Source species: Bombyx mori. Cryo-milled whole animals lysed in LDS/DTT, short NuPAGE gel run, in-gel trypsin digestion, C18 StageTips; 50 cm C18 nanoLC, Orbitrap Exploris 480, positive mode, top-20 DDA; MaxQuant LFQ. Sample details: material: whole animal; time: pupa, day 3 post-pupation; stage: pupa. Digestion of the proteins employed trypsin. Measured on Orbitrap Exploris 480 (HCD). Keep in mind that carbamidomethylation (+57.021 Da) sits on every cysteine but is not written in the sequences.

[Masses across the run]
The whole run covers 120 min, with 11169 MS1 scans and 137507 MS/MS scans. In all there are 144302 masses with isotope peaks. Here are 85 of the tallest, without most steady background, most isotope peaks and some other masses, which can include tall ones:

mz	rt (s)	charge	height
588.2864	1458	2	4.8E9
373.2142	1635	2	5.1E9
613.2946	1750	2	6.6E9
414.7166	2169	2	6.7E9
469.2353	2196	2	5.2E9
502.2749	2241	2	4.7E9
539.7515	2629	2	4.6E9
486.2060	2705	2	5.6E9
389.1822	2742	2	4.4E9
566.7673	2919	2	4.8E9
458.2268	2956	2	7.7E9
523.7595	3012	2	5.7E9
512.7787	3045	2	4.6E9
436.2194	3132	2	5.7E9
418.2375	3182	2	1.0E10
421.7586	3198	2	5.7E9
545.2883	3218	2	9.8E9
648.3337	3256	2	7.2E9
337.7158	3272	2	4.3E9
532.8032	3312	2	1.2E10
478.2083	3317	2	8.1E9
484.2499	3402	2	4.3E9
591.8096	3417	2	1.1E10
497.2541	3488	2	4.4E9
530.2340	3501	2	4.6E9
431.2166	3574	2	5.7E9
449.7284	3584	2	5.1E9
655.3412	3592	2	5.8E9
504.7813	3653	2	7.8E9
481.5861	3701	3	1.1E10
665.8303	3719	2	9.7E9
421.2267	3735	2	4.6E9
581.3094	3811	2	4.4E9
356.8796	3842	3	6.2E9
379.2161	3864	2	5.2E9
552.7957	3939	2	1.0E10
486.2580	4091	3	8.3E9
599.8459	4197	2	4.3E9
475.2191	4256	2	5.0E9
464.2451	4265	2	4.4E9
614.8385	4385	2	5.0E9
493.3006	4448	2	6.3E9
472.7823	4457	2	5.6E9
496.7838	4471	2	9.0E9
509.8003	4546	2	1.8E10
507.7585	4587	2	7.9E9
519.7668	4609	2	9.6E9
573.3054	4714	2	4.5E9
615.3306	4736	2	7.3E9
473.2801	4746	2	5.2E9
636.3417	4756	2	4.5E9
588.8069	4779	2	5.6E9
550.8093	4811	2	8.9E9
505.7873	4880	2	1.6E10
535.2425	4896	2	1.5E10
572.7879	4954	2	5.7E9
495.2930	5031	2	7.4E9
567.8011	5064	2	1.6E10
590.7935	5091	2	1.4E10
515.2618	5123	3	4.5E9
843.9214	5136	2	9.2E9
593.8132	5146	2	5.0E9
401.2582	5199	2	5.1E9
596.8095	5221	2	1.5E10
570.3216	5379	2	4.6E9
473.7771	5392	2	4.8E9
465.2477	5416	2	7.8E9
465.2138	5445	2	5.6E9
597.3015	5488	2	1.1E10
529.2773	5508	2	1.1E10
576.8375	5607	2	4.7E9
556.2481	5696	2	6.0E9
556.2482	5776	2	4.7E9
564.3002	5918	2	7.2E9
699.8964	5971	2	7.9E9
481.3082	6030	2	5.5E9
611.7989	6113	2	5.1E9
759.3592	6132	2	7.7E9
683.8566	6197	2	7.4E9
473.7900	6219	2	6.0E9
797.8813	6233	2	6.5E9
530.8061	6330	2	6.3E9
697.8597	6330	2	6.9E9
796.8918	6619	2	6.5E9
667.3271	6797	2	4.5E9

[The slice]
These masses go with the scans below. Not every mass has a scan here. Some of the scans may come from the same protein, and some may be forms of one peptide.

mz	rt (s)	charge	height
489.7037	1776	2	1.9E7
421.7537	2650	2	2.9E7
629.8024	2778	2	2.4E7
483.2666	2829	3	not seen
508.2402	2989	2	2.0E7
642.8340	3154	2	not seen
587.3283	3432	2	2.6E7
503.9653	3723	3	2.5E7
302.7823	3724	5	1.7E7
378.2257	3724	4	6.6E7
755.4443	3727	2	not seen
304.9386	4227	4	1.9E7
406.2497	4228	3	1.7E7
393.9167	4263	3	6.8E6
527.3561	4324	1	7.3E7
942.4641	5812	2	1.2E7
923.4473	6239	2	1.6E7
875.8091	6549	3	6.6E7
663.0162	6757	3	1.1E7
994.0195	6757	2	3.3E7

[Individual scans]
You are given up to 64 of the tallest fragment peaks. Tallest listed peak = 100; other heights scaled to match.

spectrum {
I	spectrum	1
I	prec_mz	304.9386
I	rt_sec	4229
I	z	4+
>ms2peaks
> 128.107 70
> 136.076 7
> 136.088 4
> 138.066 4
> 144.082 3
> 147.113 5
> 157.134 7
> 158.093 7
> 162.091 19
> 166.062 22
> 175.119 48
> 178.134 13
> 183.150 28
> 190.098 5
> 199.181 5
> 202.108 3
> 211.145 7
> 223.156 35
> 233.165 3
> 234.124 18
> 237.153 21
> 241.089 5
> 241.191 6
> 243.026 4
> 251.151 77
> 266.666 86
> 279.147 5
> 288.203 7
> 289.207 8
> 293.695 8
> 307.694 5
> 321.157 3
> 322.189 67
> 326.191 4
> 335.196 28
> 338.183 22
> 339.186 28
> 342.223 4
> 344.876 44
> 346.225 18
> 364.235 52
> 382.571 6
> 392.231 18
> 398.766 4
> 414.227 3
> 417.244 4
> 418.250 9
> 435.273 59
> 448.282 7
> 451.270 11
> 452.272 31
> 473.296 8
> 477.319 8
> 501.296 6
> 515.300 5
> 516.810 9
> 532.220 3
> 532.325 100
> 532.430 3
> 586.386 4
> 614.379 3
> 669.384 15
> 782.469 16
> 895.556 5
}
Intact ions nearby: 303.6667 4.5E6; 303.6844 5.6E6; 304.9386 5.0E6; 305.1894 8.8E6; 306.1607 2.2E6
Hits:
  ALHLLHPIFR [firm, 99%]
From: Phytanoyl-CoA dioxygenase domain-containing protein 1 (A0A8R2GD98)
Annotation: 175.119: y1+ +R; 532.325: y4+ +PIF; 266.666: y4++; 669.384: y5+ +H; 335.196: y5++; 516.810: y8++ +HLL; 344.876: y8+++; 382.571: y9+++ +L; 322.189: b3+ +ALH; 435.273: b4+ +L; 782.469: b7+ +LHP; 895.556: b8+ +I; 448.282: b8++; 158.093: y1-NH3+; 418.250: y3-NH3+; 515.300: y4-NH3+; 157.134: a2+; 183.150: int PI-CO; 211.145: int PI; 223.156: int LH-CO; 251.151: int LH; 364.235: int LHL; 477.319: int LHLL; 501.296: int HLLH

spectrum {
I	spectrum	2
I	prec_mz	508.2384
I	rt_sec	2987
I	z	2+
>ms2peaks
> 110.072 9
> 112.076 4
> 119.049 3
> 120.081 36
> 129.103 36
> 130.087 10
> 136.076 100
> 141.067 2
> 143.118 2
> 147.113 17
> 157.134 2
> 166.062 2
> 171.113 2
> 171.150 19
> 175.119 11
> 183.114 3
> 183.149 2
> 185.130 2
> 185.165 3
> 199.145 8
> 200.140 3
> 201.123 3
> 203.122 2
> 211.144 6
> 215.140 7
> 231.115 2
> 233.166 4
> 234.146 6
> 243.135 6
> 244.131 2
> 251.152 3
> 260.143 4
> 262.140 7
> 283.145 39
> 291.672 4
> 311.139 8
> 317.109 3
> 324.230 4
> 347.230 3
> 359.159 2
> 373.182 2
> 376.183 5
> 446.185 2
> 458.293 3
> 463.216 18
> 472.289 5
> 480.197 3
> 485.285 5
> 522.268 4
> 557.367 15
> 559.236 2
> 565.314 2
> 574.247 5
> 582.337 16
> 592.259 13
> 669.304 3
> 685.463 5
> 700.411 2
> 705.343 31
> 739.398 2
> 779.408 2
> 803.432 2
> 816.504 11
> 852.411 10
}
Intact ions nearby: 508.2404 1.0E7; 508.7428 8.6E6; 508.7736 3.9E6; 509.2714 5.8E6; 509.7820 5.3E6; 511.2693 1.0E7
Hits:
  YFLESNDK [good, 90%]
From: Phytanoyl-CoA dioxygenase domain-containing protein 1 (A0A8R2GD98)
Annotation: 147.113: y1+ +K; 262.140: y2+ +D; 376.183: y3+ +N; 463.216: y4+ +S; 592.259: y5+ +E; 705.343: y6+ +L; 852.411: y7+ +F; 311.139: b2+ +YF; 129.103: y1-H2O+; 130.087: y1-NH3+; 244.131: y2-H2O+; 359.159: y3-NH3+; 446.185: y4-NH3+; 574.247: y5-H2O+; 283.145: a2+; 215.140: int LE-CO; 243.135: int LE; 317.109: int SND; 120.081: imm. F; 136.076: imm. Y
Likely also present: VVMKPLISK (2+), giving 199.145: b2+; 234.146: y2+; 347.230: y3+; 557.367: y5+; 685.463: y6+; 816.504: y7+

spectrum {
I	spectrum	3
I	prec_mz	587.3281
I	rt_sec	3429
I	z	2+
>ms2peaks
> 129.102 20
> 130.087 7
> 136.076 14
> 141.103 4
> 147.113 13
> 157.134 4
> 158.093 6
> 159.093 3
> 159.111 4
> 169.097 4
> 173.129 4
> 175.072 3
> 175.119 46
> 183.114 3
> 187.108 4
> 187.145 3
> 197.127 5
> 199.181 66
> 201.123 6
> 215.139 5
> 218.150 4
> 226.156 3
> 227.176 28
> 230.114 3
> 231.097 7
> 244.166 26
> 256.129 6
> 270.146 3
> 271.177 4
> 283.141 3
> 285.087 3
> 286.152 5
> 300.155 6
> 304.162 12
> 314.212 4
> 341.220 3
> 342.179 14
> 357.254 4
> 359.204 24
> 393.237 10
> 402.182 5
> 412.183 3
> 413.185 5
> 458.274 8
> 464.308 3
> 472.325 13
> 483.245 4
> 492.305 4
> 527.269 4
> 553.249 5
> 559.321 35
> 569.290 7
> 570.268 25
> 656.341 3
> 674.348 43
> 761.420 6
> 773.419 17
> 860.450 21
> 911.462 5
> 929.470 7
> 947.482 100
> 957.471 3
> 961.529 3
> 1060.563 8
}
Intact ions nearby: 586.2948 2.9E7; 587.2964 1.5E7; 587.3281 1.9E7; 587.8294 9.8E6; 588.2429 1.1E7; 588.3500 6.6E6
Hits:
  LLSSVDTVPSR [firm, 99%]
From: PIH1 domain-containing protein 1 (A0A8R2AN44)
Annotation: 175.119: y1+ +R; 359.204: y3+ +PS; 458.274: y4+ +V; 559.321: y5+ +T; 674.348: y6+ +D; 773.419: y7+ +V; 860.450: y8+ +S; 947.482: y9+ +S; 1060.563: y10+ +L; 227.176: b2+ +LL; 314.212: b3+ +S; 158.093: y1-NH3+; 342.179: y3-NH3+; 656.341: y6-H2O+; 929.470: y9-H2O+; 199.181: a2+; 159.111: int SV-CO; 169.097: int SV-H2O; 173.129: int LS-CO; 175.072: int SS; 183.114: int LS-H2O; 187.108: int SV; 197.127: int VP; 201.123: int LS

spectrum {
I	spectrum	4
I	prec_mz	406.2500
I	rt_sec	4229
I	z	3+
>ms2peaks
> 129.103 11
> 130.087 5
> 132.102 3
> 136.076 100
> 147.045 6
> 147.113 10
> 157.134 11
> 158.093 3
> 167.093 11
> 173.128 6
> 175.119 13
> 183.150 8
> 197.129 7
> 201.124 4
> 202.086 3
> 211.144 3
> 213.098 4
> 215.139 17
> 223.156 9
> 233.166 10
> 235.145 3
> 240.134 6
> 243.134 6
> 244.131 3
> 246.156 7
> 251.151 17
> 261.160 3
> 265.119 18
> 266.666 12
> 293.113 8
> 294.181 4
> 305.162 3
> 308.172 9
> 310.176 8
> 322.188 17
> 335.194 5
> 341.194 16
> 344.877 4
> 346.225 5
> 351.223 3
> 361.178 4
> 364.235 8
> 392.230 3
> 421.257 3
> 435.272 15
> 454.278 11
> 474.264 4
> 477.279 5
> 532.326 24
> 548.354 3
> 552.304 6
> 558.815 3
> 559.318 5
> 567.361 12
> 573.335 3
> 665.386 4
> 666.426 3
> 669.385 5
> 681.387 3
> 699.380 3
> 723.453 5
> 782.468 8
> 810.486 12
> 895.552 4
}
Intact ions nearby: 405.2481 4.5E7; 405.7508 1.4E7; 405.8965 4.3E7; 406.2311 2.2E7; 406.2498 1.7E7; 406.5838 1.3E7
The same neutral mass as scan 1, at another charge and at about the same time. The peaks in common include scan 1's b7+, b8+, y1+, y4+, y4++, y5+, y5++ and y8+++.
Hits:
  ALHLLHPIFR [firm, 99%]
From: Phytanoyl-CoA dioxygenase domain-containing protein 1 (A0A8R2GD98)
Annotation: 175.119: y1+ +R; 532.326: y4+ +PIF; 266.666: y4++; 669.385: y5+ +H; 335.194: y5++; 344.877: y8+++ +HLL; 322.188: b3+ +ALH; 435.272: b4+ +L; 548.354: b5+ +L; 782.468: b7+ +HP; 895.552: b8+ +I; 158.093: y1-NH3+; 305.162: y2-NH3+; 157.134: a2+; 364.235: int LHL

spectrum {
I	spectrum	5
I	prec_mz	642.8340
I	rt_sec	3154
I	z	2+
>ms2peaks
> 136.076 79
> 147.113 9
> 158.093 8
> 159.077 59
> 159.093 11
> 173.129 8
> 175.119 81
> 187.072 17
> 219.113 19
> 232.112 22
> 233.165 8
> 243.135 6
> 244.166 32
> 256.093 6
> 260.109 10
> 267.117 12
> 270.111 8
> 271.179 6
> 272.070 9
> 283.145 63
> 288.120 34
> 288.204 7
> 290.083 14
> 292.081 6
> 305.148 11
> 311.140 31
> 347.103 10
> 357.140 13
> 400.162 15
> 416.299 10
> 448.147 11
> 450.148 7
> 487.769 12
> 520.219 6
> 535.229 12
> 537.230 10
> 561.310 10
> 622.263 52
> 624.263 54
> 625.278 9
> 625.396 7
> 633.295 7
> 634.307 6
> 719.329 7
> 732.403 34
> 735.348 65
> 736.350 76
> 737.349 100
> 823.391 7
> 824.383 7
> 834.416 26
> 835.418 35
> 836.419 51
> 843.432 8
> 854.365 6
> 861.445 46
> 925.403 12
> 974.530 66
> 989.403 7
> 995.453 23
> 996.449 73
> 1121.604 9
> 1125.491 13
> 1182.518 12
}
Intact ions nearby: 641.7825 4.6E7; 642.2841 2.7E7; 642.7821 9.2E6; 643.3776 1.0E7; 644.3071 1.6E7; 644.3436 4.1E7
Compared with scan 2, this peptide measures about 269.19 Da heavier. Recurring here: scan 2's b2+. Moved by the same mass: that scan's y1+ to 416.299 (y3+ here), y4+ to 732.403 (y6+ here), y5+ to 861.445 (y7+ here), y6+ to 974.530 (y8+ here), y7+ to 1121.604 (y9+ here).
Hits:
  YFLESNDKIR [firm, 99%]
From: Phytanoyl-CoA dioxygenase domain-containing protein 1 (A0A8R2GD98)
Annotation: 175.119: y1+ +R; 288.204: y2+ +I; 416.299: y3+ +K; 732.403: y6+ +SND; 861.445: y7+ +E; 974.530: y8+ +L; 487.769: y8++; 1121.604: y9+ +F; 311.140: b2+ +YF; 158.093: y1-NH3+; 271.179: y2-NH3+; 843.432: y7-H2O+; 283.145: a2+; 136.076: imm. Y

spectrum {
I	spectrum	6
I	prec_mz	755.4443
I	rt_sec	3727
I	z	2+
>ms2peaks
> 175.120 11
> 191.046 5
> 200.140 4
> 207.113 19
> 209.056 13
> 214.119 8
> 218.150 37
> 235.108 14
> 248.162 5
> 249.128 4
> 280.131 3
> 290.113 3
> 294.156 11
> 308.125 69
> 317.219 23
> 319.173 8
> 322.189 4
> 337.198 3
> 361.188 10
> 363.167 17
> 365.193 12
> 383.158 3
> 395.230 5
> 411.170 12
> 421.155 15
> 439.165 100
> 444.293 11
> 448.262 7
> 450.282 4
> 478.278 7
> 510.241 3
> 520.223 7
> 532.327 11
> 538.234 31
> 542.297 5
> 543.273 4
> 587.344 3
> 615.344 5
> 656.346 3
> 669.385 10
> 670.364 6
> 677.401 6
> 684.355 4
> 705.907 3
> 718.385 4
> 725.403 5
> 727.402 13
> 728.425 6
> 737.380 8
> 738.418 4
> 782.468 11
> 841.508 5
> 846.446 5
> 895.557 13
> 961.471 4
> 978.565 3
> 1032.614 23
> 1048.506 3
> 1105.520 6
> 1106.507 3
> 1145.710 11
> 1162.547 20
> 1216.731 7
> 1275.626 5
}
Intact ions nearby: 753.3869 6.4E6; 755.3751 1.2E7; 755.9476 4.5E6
Compared with scan 4, the neutral mass is about 293.15 Da heavier. Shared peaks include scan 4's y1+, y4+ and y5+. Shifted by that mass: that scan's b3+ to 615.344 (b6+ here), b4+ to 728.425 (b7+ here), b5+ to 841.508 (b8+ here).
Hits:
  VGHALHLLHPIFR [firm, 99%]
From: Phytanoyl-CoA dioxygenase domain-containing protein 1 (A0A8R2GD98)
Annotation: 175.120: y1+ +R; 322.189: y2+ +F; 532.327: y4+ +PI; 669.385: y5+ +H; 782.468: y6+ +L; 895.557: y7+ +L; 1032.614: y8+ +H; 1145.710: y9+ +L; 1216.731: y10+ +A; 677.401: y11++ +H; 705.907: y12++ +G; 294.156: b3+ +VGH; 365.193: b4+ +A; 478.278: b5+ +L; 615.344: b6+ +H; 728.425: b7+ +L; 841.508: b8+ +L; 978.565: b9+ +H; 337.198: a4+; 450.282: a5+; 587.344: a6+

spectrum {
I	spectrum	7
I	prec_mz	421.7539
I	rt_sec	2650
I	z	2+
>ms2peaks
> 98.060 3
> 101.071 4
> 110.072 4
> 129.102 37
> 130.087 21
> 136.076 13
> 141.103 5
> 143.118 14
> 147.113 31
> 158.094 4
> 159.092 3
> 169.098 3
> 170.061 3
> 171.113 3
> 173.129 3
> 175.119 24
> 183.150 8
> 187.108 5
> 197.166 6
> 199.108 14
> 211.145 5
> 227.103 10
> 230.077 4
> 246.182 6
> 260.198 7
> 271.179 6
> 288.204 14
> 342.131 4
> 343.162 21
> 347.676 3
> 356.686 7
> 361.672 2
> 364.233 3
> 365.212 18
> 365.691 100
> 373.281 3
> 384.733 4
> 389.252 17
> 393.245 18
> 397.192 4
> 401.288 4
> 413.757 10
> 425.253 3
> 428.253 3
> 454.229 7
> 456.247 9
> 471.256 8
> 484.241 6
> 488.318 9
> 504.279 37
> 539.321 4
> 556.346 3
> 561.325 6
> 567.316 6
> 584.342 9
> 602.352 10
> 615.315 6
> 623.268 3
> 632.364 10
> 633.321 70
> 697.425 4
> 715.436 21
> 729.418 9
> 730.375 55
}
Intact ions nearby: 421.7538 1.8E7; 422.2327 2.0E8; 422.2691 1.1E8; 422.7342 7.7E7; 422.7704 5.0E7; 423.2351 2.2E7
Hits:
  IPASVEVK [fair, 80%]
From: PIH1 domain-containing protein 1 (A0A8R2AN44), if the peptide is right
Annotation: 147.113: y1+ +K; 246.182: y2+ +V; 561.325: y5+ +SVE; 632.364: y6+ +A; 729.418: y7+ +P; 365.212: y7++; 211.145: b2+ +IP; 129.102: y1-H2O+; 130.087: y1-NH3+; 183.150: a2+
Likely also present: LPEDTLR (2+), giving 175.119: y1+; 288.204: y2+; 389.252: y3+; 504.279: y4+; 633.321: y5+; 730.375: y6+

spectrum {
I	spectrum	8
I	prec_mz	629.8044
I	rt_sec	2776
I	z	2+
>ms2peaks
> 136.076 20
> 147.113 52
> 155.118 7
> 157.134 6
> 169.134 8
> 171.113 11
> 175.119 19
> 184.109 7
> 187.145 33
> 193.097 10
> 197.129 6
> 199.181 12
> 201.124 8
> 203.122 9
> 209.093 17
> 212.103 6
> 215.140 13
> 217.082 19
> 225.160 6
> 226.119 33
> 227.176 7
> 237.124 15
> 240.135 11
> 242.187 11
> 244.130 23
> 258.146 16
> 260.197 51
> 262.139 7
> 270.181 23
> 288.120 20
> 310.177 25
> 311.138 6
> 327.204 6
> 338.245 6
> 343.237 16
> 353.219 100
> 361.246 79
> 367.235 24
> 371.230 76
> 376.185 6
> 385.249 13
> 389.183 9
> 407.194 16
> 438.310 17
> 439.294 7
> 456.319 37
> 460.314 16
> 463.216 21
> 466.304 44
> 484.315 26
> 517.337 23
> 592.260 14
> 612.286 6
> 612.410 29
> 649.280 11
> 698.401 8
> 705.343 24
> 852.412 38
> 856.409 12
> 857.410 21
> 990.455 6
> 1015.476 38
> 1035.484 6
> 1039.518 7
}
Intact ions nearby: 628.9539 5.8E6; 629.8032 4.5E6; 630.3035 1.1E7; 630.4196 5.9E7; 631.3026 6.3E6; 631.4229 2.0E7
Compared with scan 2, the neutral mass is about 243.13 Da heavier. Shared peaks include that scan's y1+, y2+, y3+, y4+, y5+, y6+ and y7+.
Hits:
  DKYFLESNDK [firm, 99%]
From: Phytanoyl-CoA dioxygenase domain-containing protein 1 (A0A8R2GD98)
Annotation: 147.113: y1+ +K; 262.139: y2+ +D; 376.185: y3+ +N; 463.216: y4+ +S; 592.260: y5+ +E; 705.343: y6+ +L; 852.412: y7+ +F; 1015.476: y8+ +Y; 244.130: b2+ +DK; 407.194: b3+ +Y; 288.120: y5-NH3++; 226.119: b2-H2O+; 389.183: b3-H2O+; 136.076: imm. Y

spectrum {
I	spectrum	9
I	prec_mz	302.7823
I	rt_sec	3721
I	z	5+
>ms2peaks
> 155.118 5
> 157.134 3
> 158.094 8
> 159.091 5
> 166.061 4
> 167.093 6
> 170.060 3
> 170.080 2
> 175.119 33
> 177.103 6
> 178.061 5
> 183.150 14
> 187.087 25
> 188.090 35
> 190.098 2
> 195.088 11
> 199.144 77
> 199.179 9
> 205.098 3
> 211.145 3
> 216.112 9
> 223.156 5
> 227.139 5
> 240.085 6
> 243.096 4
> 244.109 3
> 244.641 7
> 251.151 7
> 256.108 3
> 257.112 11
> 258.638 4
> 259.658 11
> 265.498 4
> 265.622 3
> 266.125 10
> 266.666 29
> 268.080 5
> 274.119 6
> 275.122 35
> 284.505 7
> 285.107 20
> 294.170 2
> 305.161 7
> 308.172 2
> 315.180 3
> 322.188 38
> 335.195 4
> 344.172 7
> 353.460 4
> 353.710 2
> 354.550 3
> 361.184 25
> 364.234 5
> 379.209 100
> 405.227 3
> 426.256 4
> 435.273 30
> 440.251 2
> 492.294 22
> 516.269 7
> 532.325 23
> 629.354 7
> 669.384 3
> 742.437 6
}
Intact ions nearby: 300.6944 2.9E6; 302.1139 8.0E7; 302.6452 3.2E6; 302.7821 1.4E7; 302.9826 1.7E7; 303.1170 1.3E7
Same neutral mass as scan 6, at another charge and at about the same time. The peaks in common include that scan's y1+, y2+, y4+ and y5+.
Hits:
  VGHALHLLHPIFR [firm, 99%]
From: Phytanoyl-CoA dioxygenase domain-containing protein 1 (A0A8R2GD98)
Annotation: 175.119: y1+ +R; 322.188: y2+ +F; 435.273: y3+ +I; 532.325: y4+ +P; 266.666: y4++; 669.384: y5+ +H; 335.195: y5++; 308.172: b6++; 158.094: y1-NH3+; 305.161: y2-NH3+; 266.125: int GHA; 364.234: int LHL; 379.209: int GHAL

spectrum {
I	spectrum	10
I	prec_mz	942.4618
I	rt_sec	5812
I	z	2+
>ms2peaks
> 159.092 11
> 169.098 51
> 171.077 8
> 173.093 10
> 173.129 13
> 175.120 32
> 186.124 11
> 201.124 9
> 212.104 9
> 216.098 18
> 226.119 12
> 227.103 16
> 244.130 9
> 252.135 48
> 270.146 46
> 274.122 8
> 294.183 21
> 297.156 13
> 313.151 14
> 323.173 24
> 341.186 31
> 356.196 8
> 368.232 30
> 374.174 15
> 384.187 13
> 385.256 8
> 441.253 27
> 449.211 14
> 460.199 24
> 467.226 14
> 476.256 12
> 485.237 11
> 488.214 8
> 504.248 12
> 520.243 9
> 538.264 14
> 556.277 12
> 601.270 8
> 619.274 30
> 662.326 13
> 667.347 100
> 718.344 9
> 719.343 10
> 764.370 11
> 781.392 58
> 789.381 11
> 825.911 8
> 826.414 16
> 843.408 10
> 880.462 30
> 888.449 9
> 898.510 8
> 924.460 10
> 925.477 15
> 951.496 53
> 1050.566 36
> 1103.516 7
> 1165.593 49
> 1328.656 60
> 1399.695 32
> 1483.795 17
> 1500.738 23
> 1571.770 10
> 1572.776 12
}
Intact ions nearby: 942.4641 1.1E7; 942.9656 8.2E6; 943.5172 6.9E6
Hits:
  SGAPATAYDVAVNPEFFK [firm, 99%]
From: PIH1 domain-containing protein 1 (A0A8R2AN44)
Annotation: 294.183: y2+ +FK; 441.253: y3+ +F; 667.347: y5+ +PE; 781.392: y6+ +N; 880.462: y7+ +V; 951.496: y8+ +A; 1050.566: y9+ +V; 1165.593: y10+ +D; 1328.656: y11+ +Y; 1399.695: y12+ +A; 1500.738: y13+ +T; 1571.770: y14+ +A; 216.098: b3+ +SGA; 313.151: b4+ +P; 384.187: b5+ +A; 485.237: b6+ +T; 556.277: b7+ +A; 719.343: b8+ +Y; 764.370: y6-NH3+; 825.911: y15-H2O++; 826.414: y15-NH3++; 467.226: b6-H2O+; 538.264: b7-H2O+; 356.196: a5+; 169.098: int AP; 173.093: int AT; 212.104: int NP; 226.119: int GAP; 227.103: int PE; 244.130: int ATA; 252.135: int PAT-H2O; 270.146: int PAT; 297.156: int GAPA; 341.186: int APAT; 374.174: int PEF; 488.214: int NPEF; 504.248: int PATAY; 619.274: int PATAYD; 1572.776: y14+ 13C

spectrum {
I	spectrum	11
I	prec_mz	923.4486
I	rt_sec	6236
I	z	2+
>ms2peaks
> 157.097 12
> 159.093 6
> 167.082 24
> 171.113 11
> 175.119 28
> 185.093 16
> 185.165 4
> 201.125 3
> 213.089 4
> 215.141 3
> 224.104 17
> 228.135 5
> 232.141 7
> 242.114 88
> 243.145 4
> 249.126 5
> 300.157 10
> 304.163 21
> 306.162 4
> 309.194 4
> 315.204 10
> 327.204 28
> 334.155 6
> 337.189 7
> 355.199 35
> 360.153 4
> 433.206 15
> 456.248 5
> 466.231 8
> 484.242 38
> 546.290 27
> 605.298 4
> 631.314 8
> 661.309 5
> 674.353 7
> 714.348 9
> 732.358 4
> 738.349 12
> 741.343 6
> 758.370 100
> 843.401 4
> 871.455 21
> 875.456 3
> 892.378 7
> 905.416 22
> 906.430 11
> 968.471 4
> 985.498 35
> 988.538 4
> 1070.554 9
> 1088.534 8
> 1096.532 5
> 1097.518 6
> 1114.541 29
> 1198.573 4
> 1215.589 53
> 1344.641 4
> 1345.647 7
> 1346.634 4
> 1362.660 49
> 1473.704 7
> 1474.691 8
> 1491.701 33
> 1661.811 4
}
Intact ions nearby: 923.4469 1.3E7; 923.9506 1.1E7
Hits:
  [+42.0106]-AAGLEFTENLPDIEER [fair, 80%]
From: Phytanoyl-CoA dioxygenase domain-containing protein 1 (A0A8R2GD98), if the peptide is right
Annotation: 175.119: y1+ +R; 304.163: y2+ +E; 433.206: y3+ +E; 546.290: y4+ +I; 758.370: y6+ +PD; 871.455: y7+ +L; 985.498: y8+ +N; 1114.541: y9+ +E; 1215.589: y10+ +T; 1362.660: y11+ +F; 1491.701: y12+ +E; 1661.811: y14+ +GL; 185.093: b2+ +[+42.0106]-AA; 242.114: b3+ +G; 355.199: b4+ +L; 484.242: b5+ +E; 631.314: b6+ +F; 732.358: b7+ +T; 1088.534: b10+ +ENL; 741.343: y6-NH3+; 968.471: y8-NH3+; 1096.532: y9-H2O+; 1097.518: y9-NH3+; 1198.573: y10-NH3+; 1344.641: y11-H2O+; 167.082: b2-H2O+; 224.104: b3-H2O+; 337.189: b4-H2O+; 466.231: b5-H2O+; 714.348: b7-H2O+; 157.097: a2+; 327.204: a4+; 456.248: a5+; 171.113: int GL; 213.089: int PD; 228.135: int NL; 249.126: int FT; 300.157: int GLE

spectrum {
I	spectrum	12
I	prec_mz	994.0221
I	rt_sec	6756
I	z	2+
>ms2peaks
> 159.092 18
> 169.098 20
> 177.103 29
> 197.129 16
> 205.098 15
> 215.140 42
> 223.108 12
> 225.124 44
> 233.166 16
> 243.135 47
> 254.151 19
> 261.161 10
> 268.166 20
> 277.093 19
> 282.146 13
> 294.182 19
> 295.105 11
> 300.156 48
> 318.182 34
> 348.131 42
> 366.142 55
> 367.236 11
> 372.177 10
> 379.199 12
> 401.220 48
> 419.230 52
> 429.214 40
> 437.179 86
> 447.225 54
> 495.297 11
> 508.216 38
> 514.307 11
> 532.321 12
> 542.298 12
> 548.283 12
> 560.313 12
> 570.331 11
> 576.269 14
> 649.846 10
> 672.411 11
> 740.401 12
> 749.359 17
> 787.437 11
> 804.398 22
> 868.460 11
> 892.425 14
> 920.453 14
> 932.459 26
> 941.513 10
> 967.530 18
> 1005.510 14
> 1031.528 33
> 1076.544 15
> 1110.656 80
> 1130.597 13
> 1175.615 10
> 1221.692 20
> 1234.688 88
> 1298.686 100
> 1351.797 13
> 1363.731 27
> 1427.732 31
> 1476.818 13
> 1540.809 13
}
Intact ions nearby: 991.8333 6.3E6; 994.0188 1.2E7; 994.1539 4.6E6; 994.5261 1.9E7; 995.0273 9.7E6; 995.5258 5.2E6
Hits:
  ELGFIEPAVVQSM[+15.9949]YIFK [firm, 99%]
From: Phytanoyl-CoA dioxygenase domain-containing protein 1 (A0A8R2GD98)
Annotation: 294.182: y2+ +FK; 570.331: y4+ +YI; 804.398: y6+ +SM[+15.9949]; 932.459: y7+ +Q; 1031.528: y8+ +V; 1130.597: y9+ +V; 1298.686: y11+ +PA; 649.846: y11++; 1427.732: y12+ +E; 1540.809: y13+ +I; 243.135: b2+ +EL; 300.156: b3+ +G; 447.225: b4+ +F; 560.313: b5+ +I; 740.401: y6-CH4SO+; 868.460: y7-CH4SO+; 967.530: y8-CH4SO+; 1234.688: y11-CH4SO+; 1363.731: y12-CH4SO+; 1476.818: y13-CH4SO+; 225.124: b2-H2O+; 282.146: b3-H2O+; 429.214: b4-H2O+; 542.298: b5-H2O+; 215.140: a2+; 419.230: a4+; 268.166: int PAV; 318.182: int LGF; 367.236: int PAVV; 495.297: int PAVVQ

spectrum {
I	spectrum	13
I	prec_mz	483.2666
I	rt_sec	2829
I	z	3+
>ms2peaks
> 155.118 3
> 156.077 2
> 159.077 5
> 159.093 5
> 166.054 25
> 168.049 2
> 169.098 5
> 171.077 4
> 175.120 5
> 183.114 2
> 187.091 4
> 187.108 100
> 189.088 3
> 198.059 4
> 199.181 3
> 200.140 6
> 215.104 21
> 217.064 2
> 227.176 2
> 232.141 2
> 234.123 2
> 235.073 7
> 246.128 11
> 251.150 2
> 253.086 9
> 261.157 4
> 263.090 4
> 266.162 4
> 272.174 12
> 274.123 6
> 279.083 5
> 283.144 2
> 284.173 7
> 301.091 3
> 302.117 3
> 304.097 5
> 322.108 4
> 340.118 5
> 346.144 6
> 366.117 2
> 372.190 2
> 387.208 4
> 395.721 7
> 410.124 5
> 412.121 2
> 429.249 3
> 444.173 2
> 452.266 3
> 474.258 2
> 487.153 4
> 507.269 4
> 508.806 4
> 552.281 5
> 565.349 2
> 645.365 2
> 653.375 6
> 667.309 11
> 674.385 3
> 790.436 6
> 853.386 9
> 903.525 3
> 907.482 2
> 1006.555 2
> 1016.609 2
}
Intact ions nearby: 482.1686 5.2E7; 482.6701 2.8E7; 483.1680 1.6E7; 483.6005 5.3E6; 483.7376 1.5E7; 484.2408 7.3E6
Hits:
  GTCILLHGNVVHK [good, 90%]
From: Phytanoyl-CoA dioxygenase domain-containing protein 1 (A0A8R2GD98)
Annotation: 284.173: y2+ +HK; 653.375: y6+; 790.436: y7+ +H; 395.721: y7++; 903.525: y8+ +L; 452.266: y8++; 1016.609: y9+ +L; 508.806: y9++; 565.349: y10++ +I; 645.365: y11++ +C; 159.077: b2+ +GT; 266.162: y2-H2O+; 387.208: y7-NH3++

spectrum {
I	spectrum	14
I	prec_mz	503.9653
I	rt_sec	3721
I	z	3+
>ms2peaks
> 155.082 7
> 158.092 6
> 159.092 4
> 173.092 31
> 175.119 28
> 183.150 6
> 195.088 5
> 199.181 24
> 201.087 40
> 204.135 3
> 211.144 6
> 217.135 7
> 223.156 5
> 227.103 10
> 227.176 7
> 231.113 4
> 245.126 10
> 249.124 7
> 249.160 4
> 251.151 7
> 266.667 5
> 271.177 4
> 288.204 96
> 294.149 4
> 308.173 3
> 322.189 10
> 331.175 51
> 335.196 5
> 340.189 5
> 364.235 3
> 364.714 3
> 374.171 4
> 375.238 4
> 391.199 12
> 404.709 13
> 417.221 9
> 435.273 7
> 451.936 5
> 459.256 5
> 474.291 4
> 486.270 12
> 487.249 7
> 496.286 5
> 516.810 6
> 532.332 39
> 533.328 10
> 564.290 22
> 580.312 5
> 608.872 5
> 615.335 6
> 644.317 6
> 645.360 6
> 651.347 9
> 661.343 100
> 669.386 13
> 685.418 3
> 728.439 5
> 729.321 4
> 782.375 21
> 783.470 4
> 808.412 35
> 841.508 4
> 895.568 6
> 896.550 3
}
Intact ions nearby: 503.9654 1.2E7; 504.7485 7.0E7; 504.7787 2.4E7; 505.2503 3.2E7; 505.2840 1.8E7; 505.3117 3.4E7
The same neutral mass as scan 6, at another charge and at about the same time. Shared peaks include scan 6's b6+, b8+, y1+, y2+ and y5+.
Hits:
  VGHALHLLHPIFR [firm, 99%]
From: Phytanoyl-CoA dioxygenase domain-containing protein 1 (A0A8R2GD98)
Annotation: 175.119: y1+ +R; 322.189: y2+ +F; 435.273: y3+ +I; 266.667: y4++ +P; 669.386: y5+ +H; 335.196: y5++; 516.810: y8++ +HLL; 608.872: y10++ +AL; 451.936: y11+++ +H; 615.335: b6+; 308.173: b6++; 364.714: b7++ +L; 841.508: b8+ +L; 158.092: y1-NH3+
Likely also present: AEFPFNQR (2+), giving 201.087: b2+; 417.221: y3+; 564.290: y4+; 661.343: y5+; 808.412: y6+

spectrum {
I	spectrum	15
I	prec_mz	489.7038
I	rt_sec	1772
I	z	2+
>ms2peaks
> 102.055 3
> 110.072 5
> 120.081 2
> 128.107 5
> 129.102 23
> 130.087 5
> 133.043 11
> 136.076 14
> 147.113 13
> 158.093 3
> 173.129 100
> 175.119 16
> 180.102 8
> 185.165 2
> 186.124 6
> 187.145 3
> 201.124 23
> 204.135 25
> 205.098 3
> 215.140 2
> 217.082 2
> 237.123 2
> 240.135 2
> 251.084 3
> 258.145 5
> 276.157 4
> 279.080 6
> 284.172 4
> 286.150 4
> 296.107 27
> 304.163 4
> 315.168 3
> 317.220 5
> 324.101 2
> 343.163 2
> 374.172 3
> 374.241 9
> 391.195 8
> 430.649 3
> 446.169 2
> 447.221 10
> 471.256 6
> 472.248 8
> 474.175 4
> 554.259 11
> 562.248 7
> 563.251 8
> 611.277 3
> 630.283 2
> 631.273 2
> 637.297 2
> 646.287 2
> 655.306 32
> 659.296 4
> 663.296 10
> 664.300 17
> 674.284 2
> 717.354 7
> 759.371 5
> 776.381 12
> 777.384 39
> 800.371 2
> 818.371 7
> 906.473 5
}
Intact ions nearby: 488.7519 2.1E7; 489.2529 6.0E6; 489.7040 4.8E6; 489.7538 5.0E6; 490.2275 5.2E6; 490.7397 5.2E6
Hits:
  CYTYSER [firm, 99%]
From: Phytanoyl-CoA dioxygenase domain-containing protein 1 (A0A8R2GD98)
Annotation: 175.119: y1+ +R; 304.163: y2+ +E; 391.195: y3+ +S; 554.259: y4+ +Y; 655.306: y5+ +T; 818.371: y6+ +Y; 324.101: b2+ +CY; 158.093: y1-NH3+; 286.150: y2-H2O+; 374.172: y3-NH3+; 637.297: y5-H2O+; 133.043: a1+; 296.107: a2+; 102.055: imm. E; 136.076: imm. Y

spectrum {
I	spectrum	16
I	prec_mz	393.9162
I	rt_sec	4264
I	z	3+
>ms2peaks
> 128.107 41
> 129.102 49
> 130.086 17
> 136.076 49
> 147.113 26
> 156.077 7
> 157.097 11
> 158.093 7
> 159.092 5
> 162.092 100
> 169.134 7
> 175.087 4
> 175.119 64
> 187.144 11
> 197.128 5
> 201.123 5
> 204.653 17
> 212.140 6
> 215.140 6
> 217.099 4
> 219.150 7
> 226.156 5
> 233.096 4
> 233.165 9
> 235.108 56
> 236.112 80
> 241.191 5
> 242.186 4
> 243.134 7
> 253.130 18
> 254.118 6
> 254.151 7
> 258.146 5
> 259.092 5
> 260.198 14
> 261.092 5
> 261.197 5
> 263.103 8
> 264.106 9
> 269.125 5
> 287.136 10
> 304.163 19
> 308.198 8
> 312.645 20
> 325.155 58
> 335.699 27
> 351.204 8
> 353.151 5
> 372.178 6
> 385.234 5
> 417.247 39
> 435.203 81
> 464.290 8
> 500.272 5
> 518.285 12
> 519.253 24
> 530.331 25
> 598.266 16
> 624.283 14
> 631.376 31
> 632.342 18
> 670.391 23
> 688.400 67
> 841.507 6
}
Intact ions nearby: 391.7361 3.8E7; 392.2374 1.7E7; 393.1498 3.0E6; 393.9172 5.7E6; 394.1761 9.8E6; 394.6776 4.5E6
Hits:
  IKPPLIEEIK [good, 90%]
From: PIH1 domain-containing protein 1 (A0A8R2AN44)
Annotation: 147.113: y1+ +K; 260.198: y2+ +I; 518.285: y4+ +EE; 631.376: y5+ +I; 841.507: y7+ +PL; 242.186: b2+ +IK; 129.102: y1-H2O+; 130.086: y1-NH3+; 500.272: y4-H2O+

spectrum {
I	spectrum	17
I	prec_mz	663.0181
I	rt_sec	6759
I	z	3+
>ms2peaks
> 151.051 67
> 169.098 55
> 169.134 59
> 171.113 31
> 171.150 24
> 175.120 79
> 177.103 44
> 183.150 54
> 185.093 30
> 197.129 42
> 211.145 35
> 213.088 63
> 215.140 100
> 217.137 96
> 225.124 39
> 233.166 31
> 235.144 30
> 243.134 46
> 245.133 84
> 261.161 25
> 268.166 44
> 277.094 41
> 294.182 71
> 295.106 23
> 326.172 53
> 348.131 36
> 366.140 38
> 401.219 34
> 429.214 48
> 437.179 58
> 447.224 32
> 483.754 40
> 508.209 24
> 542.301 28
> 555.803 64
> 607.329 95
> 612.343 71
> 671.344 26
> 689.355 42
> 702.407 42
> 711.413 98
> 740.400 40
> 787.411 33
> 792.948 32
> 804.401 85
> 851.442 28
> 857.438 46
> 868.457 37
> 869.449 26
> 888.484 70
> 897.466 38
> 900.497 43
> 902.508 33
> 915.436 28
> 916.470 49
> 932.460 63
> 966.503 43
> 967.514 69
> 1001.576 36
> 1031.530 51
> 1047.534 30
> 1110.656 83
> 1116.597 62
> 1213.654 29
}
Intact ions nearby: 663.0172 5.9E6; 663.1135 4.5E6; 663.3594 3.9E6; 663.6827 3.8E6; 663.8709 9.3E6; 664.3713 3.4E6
The same neutral mass as scan 12, in a different charge state and at about the same time. The peaks in common include that scan's b2+, b4+, y2+, y6+, y7+ and y8+.
Hits:
  ELGFIEPAVVQSM[+15.9949]YIFK [good, 90%]
From: Phytanoyl-CoA dioxygenase domain-containing protein 1 (A0A8R2GD98)
Annotation: 294.182: y2+ +FK; 804.401: y6+; 932.460: y7+ +Q; 1031.530: y8+ +V; 243.134: b2+ +EL; 447.224: b4+ +GF; 689.355: b6+ +IE; 857.438: b8+ +PA; 740.400: y6-CH4SO+; 868.457: y7-CH4SO+; 915.436: y7-NH3+; 225.124: b2-H2O+; 429.214: b4-H2O+; 542.301: b5-H2O+; 671.344: b6-H2O+; 215.140: a2+; 268.166: int PAV
Likely also present: LPDLWEELAIK (2+), giving 211.145: b2+; 326.172: b3+; 702.407: y6+; 888.484: y7+; 1001.576: y8+; 1116.597: y9+; 1213.654: y10+

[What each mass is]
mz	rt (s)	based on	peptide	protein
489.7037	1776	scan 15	CYTYSER	Phytanoyl-CoA dioxygenase domain-containing protein 1 (A0A8R2GD98)
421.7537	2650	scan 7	IPASVEVK (uncertain)	PIH1 domain-containing protein 1 (A0A8R2AN44), if the peptide is right
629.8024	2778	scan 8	DKYFLESNDK	Phytanoyl-CoA dioxygenase domain-containing protein 1 (A0A8R2GD98)
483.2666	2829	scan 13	GTCILLHGNVVHK	Phytanoyl-CoA dioxygenase domain-containing protein 1 (A0A8R2GD98)
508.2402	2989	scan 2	YFLESNDK	Phytanoyl-CoA dioxygenase domain-containing protein 1 (A0A8R2GD98)
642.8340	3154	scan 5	YFLESNDKIR	Phytanoyl-CoA dioxygenase domain-containing protein 1 (A0A8R2GD98)
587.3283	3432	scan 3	LLSSVDTVPSR	PIH1 domain-containing protein 1 (A0A8R2AN44)
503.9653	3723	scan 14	VGHALHLLHPIFR	Phytanoyl-CoA dioxygenase domain-containing protein 1 (A0A8R2GD98)
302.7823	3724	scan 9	VGHALHLLHPIFR	Phytanoyl-CoA dioxygenase domain-containing protein 1 (A0A8R2GD98)
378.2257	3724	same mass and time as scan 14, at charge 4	VGHALHLLHPIFR	Phytanoyl-CoA dioxygenase domain-containing protein 1 (A0A8R2GD98)
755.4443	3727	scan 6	VGHALHLLHPIFR	Phytanoyl-CoA dioxygenase domain-containing protein 1 (A0A8R2GD98)
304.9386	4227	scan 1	ALHLLHPIFR	Phytanoyl-CoA dioxygenase domain-containing protein 1 (A0A8R2GD98)
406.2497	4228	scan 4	ALHLLHPIFR	Phytanoyl-CoA dioxygenase domain-containing protein 1 (A0A8R2GD98)
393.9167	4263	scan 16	IKPPLIEEIK	PIH1 domain-containing protein 1 (A0A8R2AN44)
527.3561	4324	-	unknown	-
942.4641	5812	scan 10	SGAPATAYDVAVNPEFFK	PIH1 domain-containing protein 1 (A0A8R2AN44)
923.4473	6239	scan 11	[+42.0106]-AAGLEFTENLPDIEER (uncertain)	Phytanoyl-CoA dioxygenase domain-containing protein 1 (A0A8R2GD98), if the peptide is right
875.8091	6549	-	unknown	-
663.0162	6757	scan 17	ELGFIEPAVVQSM[+15.9949]YIFK	Phytanoyl-CoA dioxygenase domain-containing protein 1 (A0A8R2GD98)
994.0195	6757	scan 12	ELGFIEPAVVQSM[+15.9949]YIFK	Phytanoyl-CoA dioxygenase domain-containing protein 1 (A0A8R2GD98)

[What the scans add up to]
- Scans 1, 2, 4, 5, 6, 8, 9, 12, 13, 14, 15 and 17: 8 peptides of Phytanoyl-CoA dioxygenase domain-containing protein 1 (A0A8R2GD98). These scans cover residues 103-114, 139-158, 165-181 and 271-283 of its 332 residues. Scan 11 may belong here too.
- Scans 3, 10 and 16: 3 peptides of PIH1 domain-containing protein 1 (A0A8R2AN44). These scans cover residues 34-44, 114-131 and 193-202 of its 301 residues. Scan 7 may belong here too.